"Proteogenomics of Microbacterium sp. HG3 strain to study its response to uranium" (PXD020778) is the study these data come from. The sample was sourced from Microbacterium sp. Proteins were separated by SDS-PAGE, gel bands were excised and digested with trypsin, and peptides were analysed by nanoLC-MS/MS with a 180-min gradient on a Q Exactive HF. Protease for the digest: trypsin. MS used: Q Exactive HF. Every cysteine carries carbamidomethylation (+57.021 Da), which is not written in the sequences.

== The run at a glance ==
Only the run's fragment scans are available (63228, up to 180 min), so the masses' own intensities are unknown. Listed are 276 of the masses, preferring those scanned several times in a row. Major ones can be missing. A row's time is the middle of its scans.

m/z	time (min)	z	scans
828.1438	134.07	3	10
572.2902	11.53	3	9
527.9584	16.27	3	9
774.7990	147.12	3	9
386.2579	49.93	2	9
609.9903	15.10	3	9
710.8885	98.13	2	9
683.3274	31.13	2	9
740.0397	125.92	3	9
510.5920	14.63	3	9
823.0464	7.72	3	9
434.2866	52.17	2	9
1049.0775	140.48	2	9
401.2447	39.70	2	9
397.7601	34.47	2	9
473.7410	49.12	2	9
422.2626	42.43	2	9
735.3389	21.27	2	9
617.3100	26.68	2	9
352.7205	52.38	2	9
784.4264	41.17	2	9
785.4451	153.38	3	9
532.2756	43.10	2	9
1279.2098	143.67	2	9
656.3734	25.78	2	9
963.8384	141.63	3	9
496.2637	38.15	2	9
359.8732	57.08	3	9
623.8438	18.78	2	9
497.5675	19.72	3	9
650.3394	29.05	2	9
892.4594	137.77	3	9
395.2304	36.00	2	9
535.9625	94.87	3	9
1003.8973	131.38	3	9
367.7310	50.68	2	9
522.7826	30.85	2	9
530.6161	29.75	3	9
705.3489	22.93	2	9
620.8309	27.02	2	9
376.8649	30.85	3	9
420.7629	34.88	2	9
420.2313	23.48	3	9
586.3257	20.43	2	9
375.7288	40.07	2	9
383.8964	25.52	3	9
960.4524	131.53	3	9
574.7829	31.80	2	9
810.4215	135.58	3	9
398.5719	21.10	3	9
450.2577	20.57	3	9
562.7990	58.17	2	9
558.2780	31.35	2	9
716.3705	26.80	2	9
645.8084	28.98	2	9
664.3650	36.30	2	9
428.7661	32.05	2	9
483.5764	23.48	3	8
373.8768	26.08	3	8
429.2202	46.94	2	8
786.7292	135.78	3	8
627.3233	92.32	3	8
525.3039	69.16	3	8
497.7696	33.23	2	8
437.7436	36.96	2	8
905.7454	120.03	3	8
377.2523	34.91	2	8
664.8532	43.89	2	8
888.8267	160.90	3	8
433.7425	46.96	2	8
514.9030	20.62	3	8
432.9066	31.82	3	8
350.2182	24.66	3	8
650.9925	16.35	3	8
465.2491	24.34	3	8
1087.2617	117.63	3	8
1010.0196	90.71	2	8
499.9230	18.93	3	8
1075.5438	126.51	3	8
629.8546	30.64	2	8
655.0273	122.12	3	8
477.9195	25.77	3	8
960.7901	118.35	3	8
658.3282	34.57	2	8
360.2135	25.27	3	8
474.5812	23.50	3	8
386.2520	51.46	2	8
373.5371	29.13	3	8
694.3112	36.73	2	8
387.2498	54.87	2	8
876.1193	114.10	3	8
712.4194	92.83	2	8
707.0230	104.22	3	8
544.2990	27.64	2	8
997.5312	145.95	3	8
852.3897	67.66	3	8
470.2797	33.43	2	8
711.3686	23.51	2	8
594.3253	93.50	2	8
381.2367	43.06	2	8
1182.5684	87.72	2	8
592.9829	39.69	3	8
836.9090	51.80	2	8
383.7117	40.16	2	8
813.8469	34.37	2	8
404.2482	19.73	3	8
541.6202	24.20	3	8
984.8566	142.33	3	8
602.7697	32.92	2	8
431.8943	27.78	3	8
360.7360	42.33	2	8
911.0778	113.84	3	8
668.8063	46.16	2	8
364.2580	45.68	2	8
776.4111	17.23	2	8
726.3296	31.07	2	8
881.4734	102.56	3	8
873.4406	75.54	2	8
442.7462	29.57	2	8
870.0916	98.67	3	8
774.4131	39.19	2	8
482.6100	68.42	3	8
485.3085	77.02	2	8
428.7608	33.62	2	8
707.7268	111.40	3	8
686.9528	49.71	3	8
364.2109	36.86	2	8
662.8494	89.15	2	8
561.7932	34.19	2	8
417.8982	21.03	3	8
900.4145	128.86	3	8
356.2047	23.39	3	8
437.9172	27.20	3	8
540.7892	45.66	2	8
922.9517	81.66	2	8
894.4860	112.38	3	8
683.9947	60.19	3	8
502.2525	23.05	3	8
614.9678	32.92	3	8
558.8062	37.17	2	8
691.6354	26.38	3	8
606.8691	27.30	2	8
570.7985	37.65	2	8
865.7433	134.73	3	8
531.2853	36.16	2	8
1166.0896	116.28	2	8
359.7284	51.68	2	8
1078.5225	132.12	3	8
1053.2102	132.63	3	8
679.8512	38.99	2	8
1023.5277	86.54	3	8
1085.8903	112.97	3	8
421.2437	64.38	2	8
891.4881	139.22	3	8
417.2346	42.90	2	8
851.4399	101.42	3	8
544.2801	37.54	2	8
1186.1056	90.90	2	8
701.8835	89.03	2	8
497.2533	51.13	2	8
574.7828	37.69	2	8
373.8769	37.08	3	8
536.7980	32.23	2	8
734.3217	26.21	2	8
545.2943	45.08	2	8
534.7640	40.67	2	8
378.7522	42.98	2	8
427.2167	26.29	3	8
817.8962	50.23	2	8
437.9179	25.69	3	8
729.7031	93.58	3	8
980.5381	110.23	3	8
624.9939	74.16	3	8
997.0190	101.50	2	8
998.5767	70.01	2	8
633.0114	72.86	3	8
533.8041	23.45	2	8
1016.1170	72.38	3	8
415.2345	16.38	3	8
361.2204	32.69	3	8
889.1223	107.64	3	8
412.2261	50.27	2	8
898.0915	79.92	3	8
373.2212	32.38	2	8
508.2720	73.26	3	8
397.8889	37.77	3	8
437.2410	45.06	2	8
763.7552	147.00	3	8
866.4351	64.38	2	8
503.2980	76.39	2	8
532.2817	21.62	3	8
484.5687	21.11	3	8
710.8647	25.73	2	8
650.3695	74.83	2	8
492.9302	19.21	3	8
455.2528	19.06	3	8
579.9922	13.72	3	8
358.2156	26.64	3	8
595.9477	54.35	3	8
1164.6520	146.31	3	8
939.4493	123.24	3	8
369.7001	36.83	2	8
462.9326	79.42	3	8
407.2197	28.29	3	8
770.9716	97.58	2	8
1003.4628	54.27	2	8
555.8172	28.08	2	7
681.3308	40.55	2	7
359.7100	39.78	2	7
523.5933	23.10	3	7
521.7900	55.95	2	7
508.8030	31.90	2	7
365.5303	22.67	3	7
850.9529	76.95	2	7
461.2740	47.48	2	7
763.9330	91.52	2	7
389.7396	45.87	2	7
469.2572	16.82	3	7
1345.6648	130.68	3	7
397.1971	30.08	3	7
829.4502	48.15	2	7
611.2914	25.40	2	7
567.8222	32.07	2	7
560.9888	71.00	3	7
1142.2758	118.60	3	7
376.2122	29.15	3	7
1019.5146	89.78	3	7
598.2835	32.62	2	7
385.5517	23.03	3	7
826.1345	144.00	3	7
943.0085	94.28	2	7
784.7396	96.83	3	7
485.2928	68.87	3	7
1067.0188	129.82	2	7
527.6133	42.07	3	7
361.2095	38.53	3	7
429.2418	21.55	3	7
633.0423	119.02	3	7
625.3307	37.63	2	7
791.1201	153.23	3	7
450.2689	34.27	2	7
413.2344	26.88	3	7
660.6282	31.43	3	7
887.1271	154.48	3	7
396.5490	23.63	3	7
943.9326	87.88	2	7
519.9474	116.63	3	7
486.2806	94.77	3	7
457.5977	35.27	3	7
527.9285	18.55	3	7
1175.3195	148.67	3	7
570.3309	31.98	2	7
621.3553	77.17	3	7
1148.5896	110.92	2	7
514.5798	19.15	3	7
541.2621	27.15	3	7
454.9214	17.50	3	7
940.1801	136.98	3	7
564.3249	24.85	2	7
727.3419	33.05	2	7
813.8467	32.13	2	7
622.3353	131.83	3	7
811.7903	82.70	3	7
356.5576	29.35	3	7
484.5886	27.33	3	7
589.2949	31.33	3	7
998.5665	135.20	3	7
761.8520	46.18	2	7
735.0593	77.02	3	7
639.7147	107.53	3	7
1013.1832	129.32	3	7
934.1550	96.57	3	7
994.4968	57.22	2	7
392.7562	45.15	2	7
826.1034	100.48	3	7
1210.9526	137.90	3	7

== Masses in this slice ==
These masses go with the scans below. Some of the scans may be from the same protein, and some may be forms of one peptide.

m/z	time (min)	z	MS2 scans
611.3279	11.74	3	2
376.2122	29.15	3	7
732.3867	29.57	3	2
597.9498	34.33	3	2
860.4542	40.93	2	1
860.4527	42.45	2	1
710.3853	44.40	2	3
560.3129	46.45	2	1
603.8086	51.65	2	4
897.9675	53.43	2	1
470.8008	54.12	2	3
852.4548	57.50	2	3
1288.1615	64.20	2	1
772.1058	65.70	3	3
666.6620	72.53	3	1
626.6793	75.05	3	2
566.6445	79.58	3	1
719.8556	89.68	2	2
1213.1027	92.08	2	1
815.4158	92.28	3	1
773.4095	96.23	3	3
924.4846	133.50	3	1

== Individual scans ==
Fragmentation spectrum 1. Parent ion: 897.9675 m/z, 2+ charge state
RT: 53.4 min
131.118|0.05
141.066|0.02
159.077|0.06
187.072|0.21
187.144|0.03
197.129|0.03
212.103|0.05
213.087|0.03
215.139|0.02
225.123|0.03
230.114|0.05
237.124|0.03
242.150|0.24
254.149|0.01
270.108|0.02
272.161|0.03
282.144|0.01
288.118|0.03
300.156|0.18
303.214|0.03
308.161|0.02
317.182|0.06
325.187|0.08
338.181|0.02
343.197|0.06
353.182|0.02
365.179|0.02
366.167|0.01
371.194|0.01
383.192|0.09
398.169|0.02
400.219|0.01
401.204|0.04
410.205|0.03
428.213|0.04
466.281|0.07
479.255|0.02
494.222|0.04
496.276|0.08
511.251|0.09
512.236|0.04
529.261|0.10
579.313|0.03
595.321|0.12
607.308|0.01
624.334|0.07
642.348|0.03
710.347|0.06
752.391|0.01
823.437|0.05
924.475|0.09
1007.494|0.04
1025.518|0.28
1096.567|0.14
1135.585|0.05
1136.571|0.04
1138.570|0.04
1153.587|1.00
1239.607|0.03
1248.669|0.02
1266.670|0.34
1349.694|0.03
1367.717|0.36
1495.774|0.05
Possible peptides:
#1 GELQTIGATTLDEYRK (99%)
Peak annotations: 303.214 = y2 | 466.281 = y3 | 595.321 = y4 | 710.347 = y5 | 823.437 = y6 | 924.475 = y7 | 1025.518 = y8 | 1096.567 = y9 | 1153.587 = y10 | 1266.670 = y11 | 1367.717 = y12 | 1495.774 = y13 | 187.072 = b2 | 300.156 = b3 | 428.213 = b4 | 529.261 = b5 | 642.348 = b6 | 1135.585 = y10-H2O | 1136.571 = y10-NH3 | 1248.669 = y11-H2O | 1349.694 = y12-H2O | 282.144 = b3-H2O | 410.205 = b4-H2O | 511.251 = b5-H2O | 512.236 = b5-NH3 | 624.334 = b6-H2O | 752.391 = b8-H2O | 159.077 = a2 | 272.161 = a3 | 400.219 = a4 | 187.144 = TI-CO internal | 197.129 = TI-H2O internal | 212.103 = QT-H2O internal | 215.139 = TI internal | 230.114 = QT internal | 242.150 = LQ internal | 325.187 = LQT-H2O internal | 343.197 = LQT internal | 353.182 = ELQ-H2O internal | 371.194 = ELQ internal

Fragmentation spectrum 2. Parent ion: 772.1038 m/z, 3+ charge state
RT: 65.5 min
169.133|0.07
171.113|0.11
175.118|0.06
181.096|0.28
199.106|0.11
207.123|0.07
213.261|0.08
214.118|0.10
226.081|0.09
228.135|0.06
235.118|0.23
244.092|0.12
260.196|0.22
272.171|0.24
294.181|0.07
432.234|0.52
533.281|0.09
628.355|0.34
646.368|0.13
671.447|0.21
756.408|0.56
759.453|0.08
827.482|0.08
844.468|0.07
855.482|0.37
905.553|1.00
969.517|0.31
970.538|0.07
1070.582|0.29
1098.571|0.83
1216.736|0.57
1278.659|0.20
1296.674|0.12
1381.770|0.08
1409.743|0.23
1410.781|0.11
Possible peptides:
#1 RFQPVQVNEPTLPHAINILK (99%)
Peak annotations: 260.196 = y2 | 671.447 = y6 | 905.553 = y8 | 1216.736 = y11 | 432.234 = b3 | 628.355 = b5 | 756.408 = b6 | 855.482 = b7 | 969.517 = b8 | 1098.571 = b9 | 1296.674 = b11 | 1409.743 = b12 | 1070.582 = y19-H2O²⁺ | 1278.659 = b11-H2O | 827.482 = a7 | 171.113 = PT-CO internal | 181.096 = PT-H2O internal | 199.106 = PT internal | 207.123 = PH-CO internal | 214.118 = VN internal | 226.081 = NE-H2O internal | 228.135 = VQ internal | 235.118 = PH internal | 244.092 = NE internal | 533.281 = PHAIN internal | 646.368 = PHAINI internal

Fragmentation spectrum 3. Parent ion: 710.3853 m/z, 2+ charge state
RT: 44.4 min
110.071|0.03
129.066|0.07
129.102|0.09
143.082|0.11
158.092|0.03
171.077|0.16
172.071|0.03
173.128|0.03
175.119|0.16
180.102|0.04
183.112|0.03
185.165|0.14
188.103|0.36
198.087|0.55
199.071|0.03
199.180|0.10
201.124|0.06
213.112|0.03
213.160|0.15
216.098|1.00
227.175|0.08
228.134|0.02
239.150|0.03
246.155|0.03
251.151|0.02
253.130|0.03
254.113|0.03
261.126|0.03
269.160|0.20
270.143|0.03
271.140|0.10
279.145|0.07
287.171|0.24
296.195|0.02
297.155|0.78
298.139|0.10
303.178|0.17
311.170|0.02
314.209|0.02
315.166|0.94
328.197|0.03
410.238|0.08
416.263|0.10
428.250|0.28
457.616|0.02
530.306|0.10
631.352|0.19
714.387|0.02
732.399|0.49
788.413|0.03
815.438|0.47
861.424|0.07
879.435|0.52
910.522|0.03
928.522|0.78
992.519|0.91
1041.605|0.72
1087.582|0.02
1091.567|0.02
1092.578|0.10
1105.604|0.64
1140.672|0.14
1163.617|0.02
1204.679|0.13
Possible peptides:
#1 NTVIIM(ox)TTNLGAR (99%)
Peak annotations: 175.119 = y1 | 246.155 = y2 | 303.178 = y3 | 416.263 = y4 | 530.306 = y5 | 631.352 = y6 | 732.399 = y7 | 879.435 = y8 | 992.519 = y9 | 1105.604 = y10 | 1204.679 = y11 | 216.098 = b2 | 315.166 = b3 | 428.250 = b4 | 158.092 = y1-NH3 | 714.387 = y7-H2O | 815.438 = y8-CH4SO | 861.424 = y8-H2O | 928.522 = y9-CH4SO | 1041.605 = y10-CH4SO | 1140.672 = y11-CH4SO | 198.087 = b2-H2O | 199.071 = b2-NH3 | 297.155 = b3-H2O | 298.139 = b3-NH3 | 410.238 = b4-H2O | 188.103 = a2 | 287.171 = a3 | 129.066 = GA internal | 173.128 = TV-CO internal | 183.112 = TV-H2O internal | 185.165 = VI-CO internal | 199.180 = II-CO internal | 201.124 = TV internal | 213.160 = VI internal | 227.175 = II internal | 228.134 = NL internal | 261.126 = IM(ox) internal | 296.195 = TVI-H2O internal | 314.209 = TVI internal

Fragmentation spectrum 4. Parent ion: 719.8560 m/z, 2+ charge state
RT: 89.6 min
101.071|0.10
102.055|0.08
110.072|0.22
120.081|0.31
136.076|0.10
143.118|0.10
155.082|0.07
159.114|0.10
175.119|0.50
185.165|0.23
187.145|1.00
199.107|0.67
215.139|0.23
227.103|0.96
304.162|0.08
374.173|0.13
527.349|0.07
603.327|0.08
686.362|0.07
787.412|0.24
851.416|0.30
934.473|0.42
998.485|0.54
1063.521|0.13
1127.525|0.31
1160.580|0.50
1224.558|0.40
Possible peptides:
#1 TLPEFTM(ox)LWER (99%)
Peak annotations: 175.119 = y1 | 304.162 = y2 | 603.327 = y4 | 851.416 = y6 | 998.485 = y7 | 1127.525 = y8 | 1224.558 = y9 | 215.139 = b2 | 686.362 = y5-CH4SO | 787.412 = y6-CH4SO | 1063.521 = y8-CH4SO | 1160.580 = y9-CH4SO | 187.145 = a2 | 199.107 = PE-CO internal | 227.103 = PE internal | 374.173 = PEF internal | 102.055 = imm(E) | 120.081 = imm(F)

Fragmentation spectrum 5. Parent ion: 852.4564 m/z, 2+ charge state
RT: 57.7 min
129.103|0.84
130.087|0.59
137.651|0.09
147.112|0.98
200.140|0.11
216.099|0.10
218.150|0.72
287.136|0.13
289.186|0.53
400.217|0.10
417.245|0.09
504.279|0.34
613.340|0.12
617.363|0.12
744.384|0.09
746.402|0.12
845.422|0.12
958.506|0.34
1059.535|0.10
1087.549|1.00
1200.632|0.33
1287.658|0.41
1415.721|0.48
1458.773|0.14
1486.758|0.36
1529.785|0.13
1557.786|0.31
Possible peptides:
#1 LLDRDMTIELSQAAK (99%)
Peak annotations: 147.112 = y1 | 218.150 = y2 | 289.186 = y3 | 417.245 = y4 | 504.279 = y5 | 617.363 = y6 | 746.402 = y7 | 613.340 = b5 | 744.384 = b6 | 845.422 = b7 | 958.506 = b8 | 1087.549 = b9 | 1200.632 = b10 | 1287.658 = b11 | 1415.721 = b12 | 1486.758 = b13 | 1557.786 = b14 | 129.103 = y1-H2O | 130.087 = y1-NH3 | 200.140 = y2-H2O | 400.217 = y4-NH3 | 216.099 = SQ internal | 287.136 = SQA internal

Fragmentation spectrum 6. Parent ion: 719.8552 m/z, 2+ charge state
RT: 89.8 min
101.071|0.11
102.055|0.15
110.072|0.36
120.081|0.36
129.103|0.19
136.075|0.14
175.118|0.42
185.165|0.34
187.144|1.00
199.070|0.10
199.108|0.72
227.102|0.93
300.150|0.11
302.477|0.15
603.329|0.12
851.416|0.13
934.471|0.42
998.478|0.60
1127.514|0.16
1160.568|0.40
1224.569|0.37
Same precursor as scan 4 and at about the same time. Shared peaks include that scan's y1, y4, y6, y7, y8 and y9.
Possible peptides:
#1 TLPEFTM(ox)LWER (99%)
Peak annotations: 175.118 = y1 | 603.329 = y4 | 851.416 = y6 | 998.478 = y7 | 1127.514 = y8 | 1224.569 = y9 | 934.471 = y7-CH4SO | 1160.568 = y9-CH4SO | 187.144 = a2 | 199.108 = PE-CO internal | 227.102 = PE internal | 102.055 = imm(E) | 120.081 = imm(F)

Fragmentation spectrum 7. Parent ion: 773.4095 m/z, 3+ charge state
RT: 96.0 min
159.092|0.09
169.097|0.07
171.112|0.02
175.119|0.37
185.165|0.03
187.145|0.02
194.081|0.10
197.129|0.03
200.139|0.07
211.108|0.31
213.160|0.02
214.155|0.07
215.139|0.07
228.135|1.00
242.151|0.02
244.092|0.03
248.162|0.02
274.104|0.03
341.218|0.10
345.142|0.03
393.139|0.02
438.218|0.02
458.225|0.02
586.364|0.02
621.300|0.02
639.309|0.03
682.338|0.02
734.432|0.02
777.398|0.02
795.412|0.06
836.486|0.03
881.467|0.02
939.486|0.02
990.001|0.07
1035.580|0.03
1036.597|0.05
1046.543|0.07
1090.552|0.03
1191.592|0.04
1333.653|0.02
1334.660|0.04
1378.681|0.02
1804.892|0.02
Possible peptides:
#1 VQITDGAIVAAANLADRYVSDR (90%)
Peak annotations: 175.119 = y1 | 639.309 = y5 | 795.412 = y6 | 881.467 = y17²⁺ | 228.135 = b2 | 341.218 = b3 | 621.300 = y5-H2O | 777.398 = y6-H2O | 1333.653 = y12-NH3 | 211.108 = b2-NH3 | 200.139 = a2 | 171.112 = VA internal | 185.165 = IV-CO internal | 187.145 = IT-CO internal | 197.129 = IT-H2O internal | 213.160 = IV internal | 214.155 = QI-CO internal | 215.139 = IT internal | 242.151 = QI internal | 244.092 = DGA internal | 274.104 = TDG internal | 345.142 = TDGA internal | 458.225 = QITD internal | 1334.660 = y12-NH3 M+1

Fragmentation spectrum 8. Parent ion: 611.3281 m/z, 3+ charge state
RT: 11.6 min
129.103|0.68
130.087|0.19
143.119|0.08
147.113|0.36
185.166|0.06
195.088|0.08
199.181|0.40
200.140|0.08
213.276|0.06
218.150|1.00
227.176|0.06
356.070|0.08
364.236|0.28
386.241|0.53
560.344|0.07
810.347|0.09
Possible peptides:
#1 ILHGELNSGDHVKVDAK (90%)
Peak annotations: 147.113 = y1 | 218.150 = y2 | 560.344 = y5 | 227.176 = b2 | 364.236 = b3 | 129.103 = y1-H2O | 130.087 = y1-NH3 | 200.140 = y2-H2O | 199.181 = a2 | 195.088 = HG internal

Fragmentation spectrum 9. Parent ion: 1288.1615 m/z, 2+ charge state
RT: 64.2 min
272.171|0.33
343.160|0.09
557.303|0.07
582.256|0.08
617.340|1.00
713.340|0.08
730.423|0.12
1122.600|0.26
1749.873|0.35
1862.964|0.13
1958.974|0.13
Possible peptides:
#1 EQVQDIIGQGQQQPTGHIPFTPR selected as M+1 (25%)
#2 EQVQDIIGQGQQ(deam)QPTGHIPFTPR (10%)
#3 EQVQDIIGQ(deam)GQQQPTGHIPFTPR (10%)
#4 EQVQDIIGQGQ(deam)QQPTGHIPFTPR (10%)
The extra dalton could be deamidation or an isotope peak.
Peak annotations (first sequence): 272.171 = y2 | 617.340 = y5 | 730.423 = y6 | 1122.600 = y10 | 713.340 = b6 | 343.160 = VQD internal

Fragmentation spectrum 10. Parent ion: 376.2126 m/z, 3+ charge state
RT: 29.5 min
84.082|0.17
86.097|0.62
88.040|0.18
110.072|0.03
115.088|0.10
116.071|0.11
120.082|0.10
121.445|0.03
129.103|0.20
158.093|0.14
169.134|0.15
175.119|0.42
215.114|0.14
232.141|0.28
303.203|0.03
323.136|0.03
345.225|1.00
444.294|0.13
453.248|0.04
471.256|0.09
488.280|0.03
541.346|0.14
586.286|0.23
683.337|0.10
Possible peptides:
#1 DNKLDPVIGR (99%)
Peak annotations: 175.119 = y1 | 232.141 = y2 | 345.225 = y3 | 444.294 = y4 | 541.346 = y5 | 471.256 = b4 | 586.286 = b5 | 683.337 = b6 | 158.093 = y1-NH3 | 215.114 = y2-NH3 | 453.248 = b4-H2O | 88.040 = a1 | 84.082 = imm(K-NH3) | 86.097 = imm(L/I)

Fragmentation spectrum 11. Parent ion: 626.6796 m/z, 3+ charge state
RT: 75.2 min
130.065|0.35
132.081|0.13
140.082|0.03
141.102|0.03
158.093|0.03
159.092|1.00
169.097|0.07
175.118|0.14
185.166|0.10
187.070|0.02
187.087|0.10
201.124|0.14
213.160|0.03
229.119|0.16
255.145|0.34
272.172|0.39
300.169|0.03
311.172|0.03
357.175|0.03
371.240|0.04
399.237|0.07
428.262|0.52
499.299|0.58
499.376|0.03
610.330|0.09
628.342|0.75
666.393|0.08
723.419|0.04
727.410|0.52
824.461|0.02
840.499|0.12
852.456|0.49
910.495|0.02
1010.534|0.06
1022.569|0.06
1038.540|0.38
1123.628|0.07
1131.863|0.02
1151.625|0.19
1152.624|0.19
Possible peptides:
#1 IERPAVGEWLVEAGVPR (99%)
Peak annotations: 175.118 = y1 | 272.172 = y2 | 371.240 = y3 | 428.262 = y4 | 499.299 = y5 | 628.342 = y6 | 727.410 = y7 | 840.499 = y8 | 399.237 = b3 | 666.393 = b6 | 723.419 = b7 | 852.456 = b8 | 1038.540 = b9 | 1151.625 = b10 | 158.093 = y1-NH3 | 255.145 = y2-NH3 | 610.330 = y6-H2O | 824.461 = a8 | 1123.628 = a10 | 141.102 = PA-CO internal | 169.097 = PA internal | 185.166 = LV-CO internal | 187.070 = GE internal | 201.124 = VE-CO internal | 213.160 = LV internal | 229.119 = VE internal | 300.169 = WL internal | 357.175 = AVGE internal | 159.092 = imm(W) | 1152.624 = b10 M+1

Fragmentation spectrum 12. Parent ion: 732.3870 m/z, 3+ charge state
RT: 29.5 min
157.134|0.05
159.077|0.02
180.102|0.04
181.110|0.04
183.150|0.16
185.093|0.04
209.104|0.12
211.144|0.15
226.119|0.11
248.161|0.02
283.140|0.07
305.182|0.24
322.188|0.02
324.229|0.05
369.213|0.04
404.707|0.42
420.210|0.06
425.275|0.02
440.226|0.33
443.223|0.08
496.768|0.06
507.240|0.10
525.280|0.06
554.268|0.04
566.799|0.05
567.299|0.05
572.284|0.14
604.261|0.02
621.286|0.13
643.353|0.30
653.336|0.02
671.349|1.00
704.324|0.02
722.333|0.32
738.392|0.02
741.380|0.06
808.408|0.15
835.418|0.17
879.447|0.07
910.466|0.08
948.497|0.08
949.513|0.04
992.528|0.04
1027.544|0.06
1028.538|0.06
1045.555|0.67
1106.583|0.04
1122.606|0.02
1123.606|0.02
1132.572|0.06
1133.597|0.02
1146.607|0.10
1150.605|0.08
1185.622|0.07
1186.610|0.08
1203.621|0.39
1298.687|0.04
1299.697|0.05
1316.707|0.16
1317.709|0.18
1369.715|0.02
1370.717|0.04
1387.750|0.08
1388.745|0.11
Possible peptides:
#1 RAEGASVHAIGTPLITNSDGTK (99%)
Peak annotations: 248.161 = y2 | 305.182 = y3 | 420.210 = y4 | 507.240 = y5 | 621.286 = y6 | 722.333 = y7 | 835.418 = y8 | 948.497 = y9 | 1045.555 = y10 | 1146.607 = y11 | 1203.621 = y12 | 1316.707 = y13 | 1387.750 = y14 | 572.284 = b6 | 671.349 = b7 | 808.408 = b8 | 404.707 = b8²⁺ | 879.447 = b9 | 440.226 = b9²⁺ | 992.528 = b10 | 496.768 = b10²⁺ | 525.280 = b11²⁺ | 1150.605 = b12 | 604.261 = y6-NH3 | 704.324 = y7-H2O | 1027.544 = y10-H2O | 1028.538 = y10-NH3 | 1185.622 = y12-H2O | 1298.687 = y13-H2O | 1370.717 = y14-NH3 | 554.268 = b6-H2O | 653.336 = b7-H2O | 566.799 = b12-H2O²⁺ | 643.353 = a7 | 1122.606 = a12 | 159.077 = AS internal | 181.110 = HA-CO internal | 183.150 = PL-CO internal | 209.104 = HA internal | 211.144 = PL internal | 322.188 = HAI internal | 324.229 = PLI internal | 369.213 = IGTP internal | 425.275 = TPLI internal | 567.299 = b12-H2O²⁺ M+1 | 1123.606 = a12 M+1 | 1299.697 = y13-H2O M+1 | 1317.709 = y13 M+1 | 1388.745 = y14 M+1

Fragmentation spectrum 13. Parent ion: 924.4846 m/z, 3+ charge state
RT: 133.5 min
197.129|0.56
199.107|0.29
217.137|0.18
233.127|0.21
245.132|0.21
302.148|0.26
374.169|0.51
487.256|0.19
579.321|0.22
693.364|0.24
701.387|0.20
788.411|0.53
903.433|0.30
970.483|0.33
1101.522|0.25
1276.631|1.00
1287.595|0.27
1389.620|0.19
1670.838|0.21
Possible peptides:
#1 MLEILTPGFVPTPVPYLDGWELQR (90%)
Peak annotations: 788.411 = y6 | 903.433 = y7 | 1276.631 = y10 | 1670.838 = y14 | 245.132 = b2 | 374.169 = b3 | 487.256 = b4 | 701.387 = b6 | 217.137 = a2 | 197.129 = VP internal | 199.107 = TP internal | 302.148 = PGF internal

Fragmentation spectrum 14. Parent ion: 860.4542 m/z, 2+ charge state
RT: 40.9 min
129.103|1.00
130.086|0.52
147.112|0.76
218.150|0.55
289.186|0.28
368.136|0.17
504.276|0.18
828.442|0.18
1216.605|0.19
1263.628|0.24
Relative to scan 5, the neutral mass is about 16.00 Da heavier. Recurring here: scan 5's y1, y2, y3 and y5.
Possible peptides:
#1 LLDRDM(ox)TIELSQAAK (90%)
Peak annotations: 147.112 = y1 | 218.150 = y2 | 289.186 = y3 | 504.276 = y5 | 129.103 = y1-H2O | 130.086 = y1-NH3

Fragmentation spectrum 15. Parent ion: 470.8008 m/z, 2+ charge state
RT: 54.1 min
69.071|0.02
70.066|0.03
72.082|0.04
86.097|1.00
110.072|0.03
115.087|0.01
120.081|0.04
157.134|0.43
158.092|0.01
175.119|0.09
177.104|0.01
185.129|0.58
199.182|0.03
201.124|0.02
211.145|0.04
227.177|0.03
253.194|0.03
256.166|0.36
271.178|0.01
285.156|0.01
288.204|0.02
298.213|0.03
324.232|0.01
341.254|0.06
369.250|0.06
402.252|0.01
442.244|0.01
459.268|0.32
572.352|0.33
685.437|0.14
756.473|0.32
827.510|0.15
Possible peptides:
#1 IAALIGNLR (75%)
#2 IAALIGNIR (25%)
The sequence fits with Ile and with Leu.
Peak annotations (first sequence): 175.119 = y1 | 288.204 = y2 | 459.268 = y4 | 572.352 = y5 | 685.437 = y6 | 756.473 = y7 | 827.510 = y8 | 185.129 = b2 | 256.166 = b3 | 369.250 = b4 | 158.092 = y1-NH3 | 271.178 = y2-NH3 | 442.244 = y4-NH3 | 157.134 = a2 | 341.254 = a4 | 199.182 = LI-CO internal | 227.177 = LI internal | 285.156 = IGN internal | 298.213 = ALI internal | 86.097 = imm(L/I)

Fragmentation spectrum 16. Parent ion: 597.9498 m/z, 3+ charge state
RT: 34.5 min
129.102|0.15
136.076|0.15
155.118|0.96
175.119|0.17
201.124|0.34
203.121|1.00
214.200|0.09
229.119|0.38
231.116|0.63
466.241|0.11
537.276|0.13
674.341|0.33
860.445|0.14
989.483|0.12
Possible peptides:
#1 VMVEASDAESVHAYAGR (90%)
Peak annotations: 175.119 = y1 | 466.241 = y4 | 537.276 = y5 | 674.341 = y6 | 860.445 = y8 | 989.483 = y9 | 231.116 = b2 | 203.121 = a2 | 201.124 = VE-CO internal | 229.119 = VE internal | 136.076 = imm(Y)

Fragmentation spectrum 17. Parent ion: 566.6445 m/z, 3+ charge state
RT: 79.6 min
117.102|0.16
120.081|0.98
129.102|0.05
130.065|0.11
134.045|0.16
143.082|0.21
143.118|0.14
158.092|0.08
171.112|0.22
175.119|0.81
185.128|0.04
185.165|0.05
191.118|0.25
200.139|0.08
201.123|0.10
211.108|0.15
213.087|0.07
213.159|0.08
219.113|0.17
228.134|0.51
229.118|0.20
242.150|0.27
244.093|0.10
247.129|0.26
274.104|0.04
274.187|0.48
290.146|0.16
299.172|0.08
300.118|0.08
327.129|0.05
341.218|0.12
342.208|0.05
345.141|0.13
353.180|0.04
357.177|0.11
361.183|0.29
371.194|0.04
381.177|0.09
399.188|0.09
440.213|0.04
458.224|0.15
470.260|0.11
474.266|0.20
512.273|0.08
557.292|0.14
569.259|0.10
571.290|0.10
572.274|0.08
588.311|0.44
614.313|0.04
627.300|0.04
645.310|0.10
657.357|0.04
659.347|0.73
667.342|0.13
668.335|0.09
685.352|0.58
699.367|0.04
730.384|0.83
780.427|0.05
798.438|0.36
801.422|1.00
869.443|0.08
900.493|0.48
Relative to scan 7, the neutral mass is about 620.30 Da lighter. The peaks in common include that scan's b2, b3 and y1.
Possible peptides:
#1 VQITDGAIVAAANLADR (99%)
Peak annotations: 175.119 = y1 | 290.146 = y2 | 361.183 = y3 | 474.266 = y4 | 588.311 = y5 | 659.347 = y6 | 730.384 = y7 | 801.422 = y8 | 900.493 = y9 | 228.134 = b2 | 341.218 = b3 | 557.292 = b5 | 614.313 = b6 | 685.352 = b7 | 798.438 = b8 | 158.092 = y1-NH3 | 211.108 = b2-NH3 | 667.342 = b7-H2O | 780.427 = b8-H2O | 200.139 = a2 | 657.357 = a7 | 143.082 = AA internal | 143.118 = VA-CO internal | 171.112 = VA internal | 185.128 = AI internal | 185.165 = IV-CO internal | 213.159 = IV internal | 242.150 = QI internal | 244.093 = DGA internal | 274.104 = TDG internal | 299.172 = ANL internal | 345.141 = TDGA internal | 357.177 = DGAI internal | 458.224 = QITD internal

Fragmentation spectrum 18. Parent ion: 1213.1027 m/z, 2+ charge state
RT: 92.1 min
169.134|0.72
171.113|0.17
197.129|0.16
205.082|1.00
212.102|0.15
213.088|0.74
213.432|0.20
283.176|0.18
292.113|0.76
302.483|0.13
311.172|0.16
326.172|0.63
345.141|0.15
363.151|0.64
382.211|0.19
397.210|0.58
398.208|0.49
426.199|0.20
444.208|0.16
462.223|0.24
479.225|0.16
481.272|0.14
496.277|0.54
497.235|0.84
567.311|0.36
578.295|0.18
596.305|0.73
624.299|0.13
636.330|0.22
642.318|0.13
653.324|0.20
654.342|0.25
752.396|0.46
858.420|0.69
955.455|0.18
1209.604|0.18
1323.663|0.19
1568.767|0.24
Possible peptides:
#1 DGGPVAVGVNTGGGAISGTPDLAVASGE (90%)
Peak annotations: 205.082 = y2 | 292.113 = y3 | 363.151 = y4 | 462.223 = y5 | 858.420 = y9 | 426.199 = b5 | 497.235 = b6 | 596.305 = b7 | 653.324 = b8 | 752.396 = b9 | 345.141 = y4-H2O | 444.208 = y5-H2O | 479.225 = b6-H2O | 578.295 = b7-H2O | 169.134 = PV-CO internal | 171.113 = VA internal | 197.129 = PV internal | 212.102 = GGP internal | 213.088 = PD internal | 311.172 = GGPV internal | 326.172 = PDL internal | 397.210 = PDLA internal | 496.277 = PDLAV internal | 567.311 = PDLAVA internal

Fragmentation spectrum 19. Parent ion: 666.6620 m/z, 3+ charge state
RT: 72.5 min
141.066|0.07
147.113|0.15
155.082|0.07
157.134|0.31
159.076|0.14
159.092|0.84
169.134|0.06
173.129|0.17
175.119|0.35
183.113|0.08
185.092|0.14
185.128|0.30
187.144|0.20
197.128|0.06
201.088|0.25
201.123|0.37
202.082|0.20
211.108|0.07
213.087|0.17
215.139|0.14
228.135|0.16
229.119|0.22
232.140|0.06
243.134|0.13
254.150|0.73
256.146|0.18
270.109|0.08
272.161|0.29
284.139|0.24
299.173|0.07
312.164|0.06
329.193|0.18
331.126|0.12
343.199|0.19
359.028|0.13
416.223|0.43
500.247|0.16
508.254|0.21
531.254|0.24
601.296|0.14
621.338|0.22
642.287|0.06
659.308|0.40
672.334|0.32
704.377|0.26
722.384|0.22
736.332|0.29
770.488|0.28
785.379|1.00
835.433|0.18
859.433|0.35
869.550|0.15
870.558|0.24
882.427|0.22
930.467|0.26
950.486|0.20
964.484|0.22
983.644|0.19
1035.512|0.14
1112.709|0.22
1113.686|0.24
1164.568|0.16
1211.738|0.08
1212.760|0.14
Possible peptides:
#1 RLDDIGDPWASLQDSPGR (99%)
Peak annotations: 175.119 = y1 | 232.140 = y2 | 329.193 = y3 | 416.223 = y4 | 531.254 = y5 | 659.308 = y6 | 859.433 = y8 | 930.467 = y9 | 500.247 = b4 | 785.379 = b7 | 882.427 = b8 | 312.164 = y3-NH3 | 642.287 = y6-NH3 | 254.150 = ASL-H2O internal | 270.109 = GDP internal | 272.161 = ASL internal | 331.126 = QDS internal | 159.092 = imm(W)

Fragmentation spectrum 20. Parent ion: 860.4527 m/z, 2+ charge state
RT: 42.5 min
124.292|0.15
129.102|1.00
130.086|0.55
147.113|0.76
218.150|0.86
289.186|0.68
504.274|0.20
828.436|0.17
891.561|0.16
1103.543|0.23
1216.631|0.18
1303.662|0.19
Same precursor as scan 14, but 2 min later. The peaks in common include that scan's y1, y2, y3 and y5.
Possible peptides:
#1 LLDRDM(ox)TIELSQAAK (90%)
Peak annotations: 147.113 = y1 | 218.150 = y2 | 289.186 = y3 | 504.274 = y5 | 1103.543 = b9 | 1216.631 = b10 | 1303.662 = b11 | 129.102 = y1-H2O | 130.086 = y1-NH3

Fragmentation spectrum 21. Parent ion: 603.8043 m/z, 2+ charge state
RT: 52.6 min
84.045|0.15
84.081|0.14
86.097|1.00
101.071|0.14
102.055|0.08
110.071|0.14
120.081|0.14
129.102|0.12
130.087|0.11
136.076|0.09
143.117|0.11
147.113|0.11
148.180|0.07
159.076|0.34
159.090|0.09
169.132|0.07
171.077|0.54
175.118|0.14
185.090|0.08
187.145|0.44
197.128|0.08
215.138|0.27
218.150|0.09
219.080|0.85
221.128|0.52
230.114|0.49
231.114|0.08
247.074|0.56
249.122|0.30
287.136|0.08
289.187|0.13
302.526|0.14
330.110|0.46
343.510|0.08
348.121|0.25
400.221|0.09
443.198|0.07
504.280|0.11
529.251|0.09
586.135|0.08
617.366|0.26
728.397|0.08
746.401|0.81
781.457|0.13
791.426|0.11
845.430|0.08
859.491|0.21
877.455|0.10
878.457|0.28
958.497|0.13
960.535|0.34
Against scan 5, this peptide measures about 497.30 Da lighter. Shared peaks include scan 5's y1, y2, y3, y5, y6 and y7. Shifted by that mass: scan 5's b6 to 247.074 (b2 here), b7 to 348.121 (b3 here).
Possible peptides:
#1 DMTIELSQAAK (99%)
Peak annotations: 147.113 = y1 | 218.150 = y2 | 289.187 = y3 | 504.280 = y5 | 617.366 = y6 | 746.401 = y7 | 859.491 = y8 | 960.535 = y9 | 247.074 = b2 | 348.121 = b3 | 129.102 = y1-H2O | 130.087 = y1-NH3 | 400.221 = y4-NH3 | 728.397 = y7-H2O | 330.110 = b3-H2O | 443.198 = b4-H2O | 219.080 = a2 | 187.145 = TI-CO internal | 197.128 = TI-H2O internal | 215.138 = TI internal | 287.136 = SQA internal | 84.045 = imm(E-H2O) | 84.081 = imm(K-NH3) | 86.097 = imm(L/I) | 101.071 = imm(Q) | 102.055 = imm(E)

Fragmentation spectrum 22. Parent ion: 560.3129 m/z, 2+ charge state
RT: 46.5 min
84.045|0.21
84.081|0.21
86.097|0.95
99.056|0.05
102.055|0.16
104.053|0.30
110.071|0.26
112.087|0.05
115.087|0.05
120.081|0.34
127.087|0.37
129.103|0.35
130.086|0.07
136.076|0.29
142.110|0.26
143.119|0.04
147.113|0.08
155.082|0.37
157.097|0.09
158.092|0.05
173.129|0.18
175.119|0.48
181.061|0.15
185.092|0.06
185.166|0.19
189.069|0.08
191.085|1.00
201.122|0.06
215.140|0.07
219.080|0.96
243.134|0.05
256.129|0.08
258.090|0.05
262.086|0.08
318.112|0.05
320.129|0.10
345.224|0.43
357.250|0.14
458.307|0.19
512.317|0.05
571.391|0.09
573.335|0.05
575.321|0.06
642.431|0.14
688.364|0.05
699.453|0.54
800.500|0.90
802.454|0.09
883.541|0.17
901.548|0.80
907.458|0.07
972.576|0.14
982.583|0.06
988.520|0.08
Possible peptides:
#1 M(ox)ATTGALIGLR (99%)
Peak annotations: 175.119 = y1 | 345.224 = y3 | 458.307 = y4 | 571.391 = y5 | 642.431 = y6 | 699.453 = y7 | 800.500 = y8 | 901.548 = y9 | 972.576 = y10 | 219.080 = b2 | 320.129 = b3 | 158.092 = y1-NH3 | 883.541 = y9-H2O | 155.082 = b2-CH4SO | 256.129 = b3-CH4SO | 191.085 = a2 | 86.097 = imm(L/I) | 104.053 = imm(M) | 112.087 = imm(R-NH3)

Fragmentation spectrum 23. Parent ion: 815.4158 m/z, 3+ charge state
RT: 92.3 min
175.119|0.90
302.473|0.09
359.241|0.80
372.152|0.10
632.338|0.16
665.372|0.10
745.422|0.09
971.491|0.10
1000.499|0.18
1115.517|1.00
Possible peptides:
#1 RAGNIIEMDDLREWLGTDALR (90%)
Peak annotations: 175.119 = y1 | 359.241 = y3 | 632.338 = y6 | 745.422 = y7 | 665.372 = y11²⁺ | 1000.499 = b9 | 1115.517 = b10

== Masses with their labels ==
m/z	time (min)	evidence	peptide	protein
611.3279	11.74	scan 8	ILHGELNSGDHVKVDAK	ATP-dependent Clp protease ATP-binding subunit (A0AAJ5VA97)
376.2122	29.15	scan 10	DNKLDPVIGR	ATP-dependent Clp protease ATP-binding subunit (A0AAJ5VA97)
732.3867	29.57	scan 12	RAEGASVHAIGTPLITNSDGTK	-
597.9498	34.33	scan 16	VMVEASDAESVHAYAGR	-
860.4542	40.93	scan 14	LLDRDM(ox)TIELSQAAK	ATP-dependent Clp protease ATP-binding subunit (A0AAJ5VA97)
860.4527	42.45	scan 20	LLDRDM(ox)TIELSQAAK	ATP-dependent Clp protease ATP-binding subunit (A0AAJ5VA97)
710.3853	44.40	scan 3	NTVIIM(ox)TTNLGAR	ATP-dependent Clp protease ATP-binding subunit (A0AAJ5VA97)
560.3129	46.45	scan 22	M(ox)ATTGALIGLR	aroA
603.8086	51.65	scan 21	DMTIELSQAAK	ATP-dependent Clp protease ATP-binding subunit (A0AAJ5VA97)
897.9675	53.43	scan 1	GELQTIGATTLDEYRK	ATP-dependent Clp protease ATP-binding subunit (A0AAJ5VA97)
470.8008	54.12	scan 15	IAALIGNLR (I or L uncertain)	aroA
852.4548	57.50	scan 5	LLDRDMTIELSQAAK	ATP-dependent Clp protease ATP-binding subunit (A0AAJ5VA97)
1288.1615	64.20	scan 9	EQVQDIIGQGQQQPTGHIPFTPR selected as M+1 (only a guess)	ATP-dependent Clp protease ATP-binding subunit (A0AAJ5VA97), if the peptide is right
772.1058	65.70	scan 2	RFQPVQVNEPTLPHAINILK	ATP-dependent Clp protease ATP-binding subunit (A0AAJ5VA97)
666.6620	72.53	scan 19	RLDDIGDPWASLQDSPGR	-
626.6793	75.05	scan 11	IERPAVGEWLVEAGVPR	aroA
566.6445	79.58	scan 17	VQITDGAIVAAANLADR	ATP-dependent Clp protease ATP-binding subunit (A0AAJ5VA97)
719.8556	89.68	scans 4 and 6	TLPEFTM(ox)LWER	aroA
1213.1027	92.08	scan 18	DGGPVAVGVNTGGGAISGTPDLAVASGE	a variant or close relative of ATP-dependent Clp protease ATP-binding subunit (A0AAJ5VA97)
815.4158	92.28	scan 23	RAGNIIEMDDLREWLGTDALR	-
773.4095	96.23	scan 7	VQITDGAIVAAANLADRYVSDR	ATP-dependent Clp protease ATP-binding subunit (A0AAJ5VA97)
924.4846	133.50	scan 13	MLEILTPGFVPTPVPYLDGWELQR	-

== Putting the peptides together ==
- Scans 1, 2, 3, 5, 7, 8, 10, 14, 17, 18, 20 and 21: 10 peptides of ATP-dependent Clp protease ATP-binding subunit (PWF71_14845, A0AAJ5VA97, Microbacterium maritypicum) or of its close relatives. Scan 9 may belong here too.
- Scans 4, 6, 11, 15 and 22: 4 peptides of 3-phosphoshikimate 1-carboxyvinyltransferase (aroA, A0AAD3X473, Microbacterium maritypicum). These scans cover residues 229-245, 358-366, 399-409 and 424-434 of its 438 residues.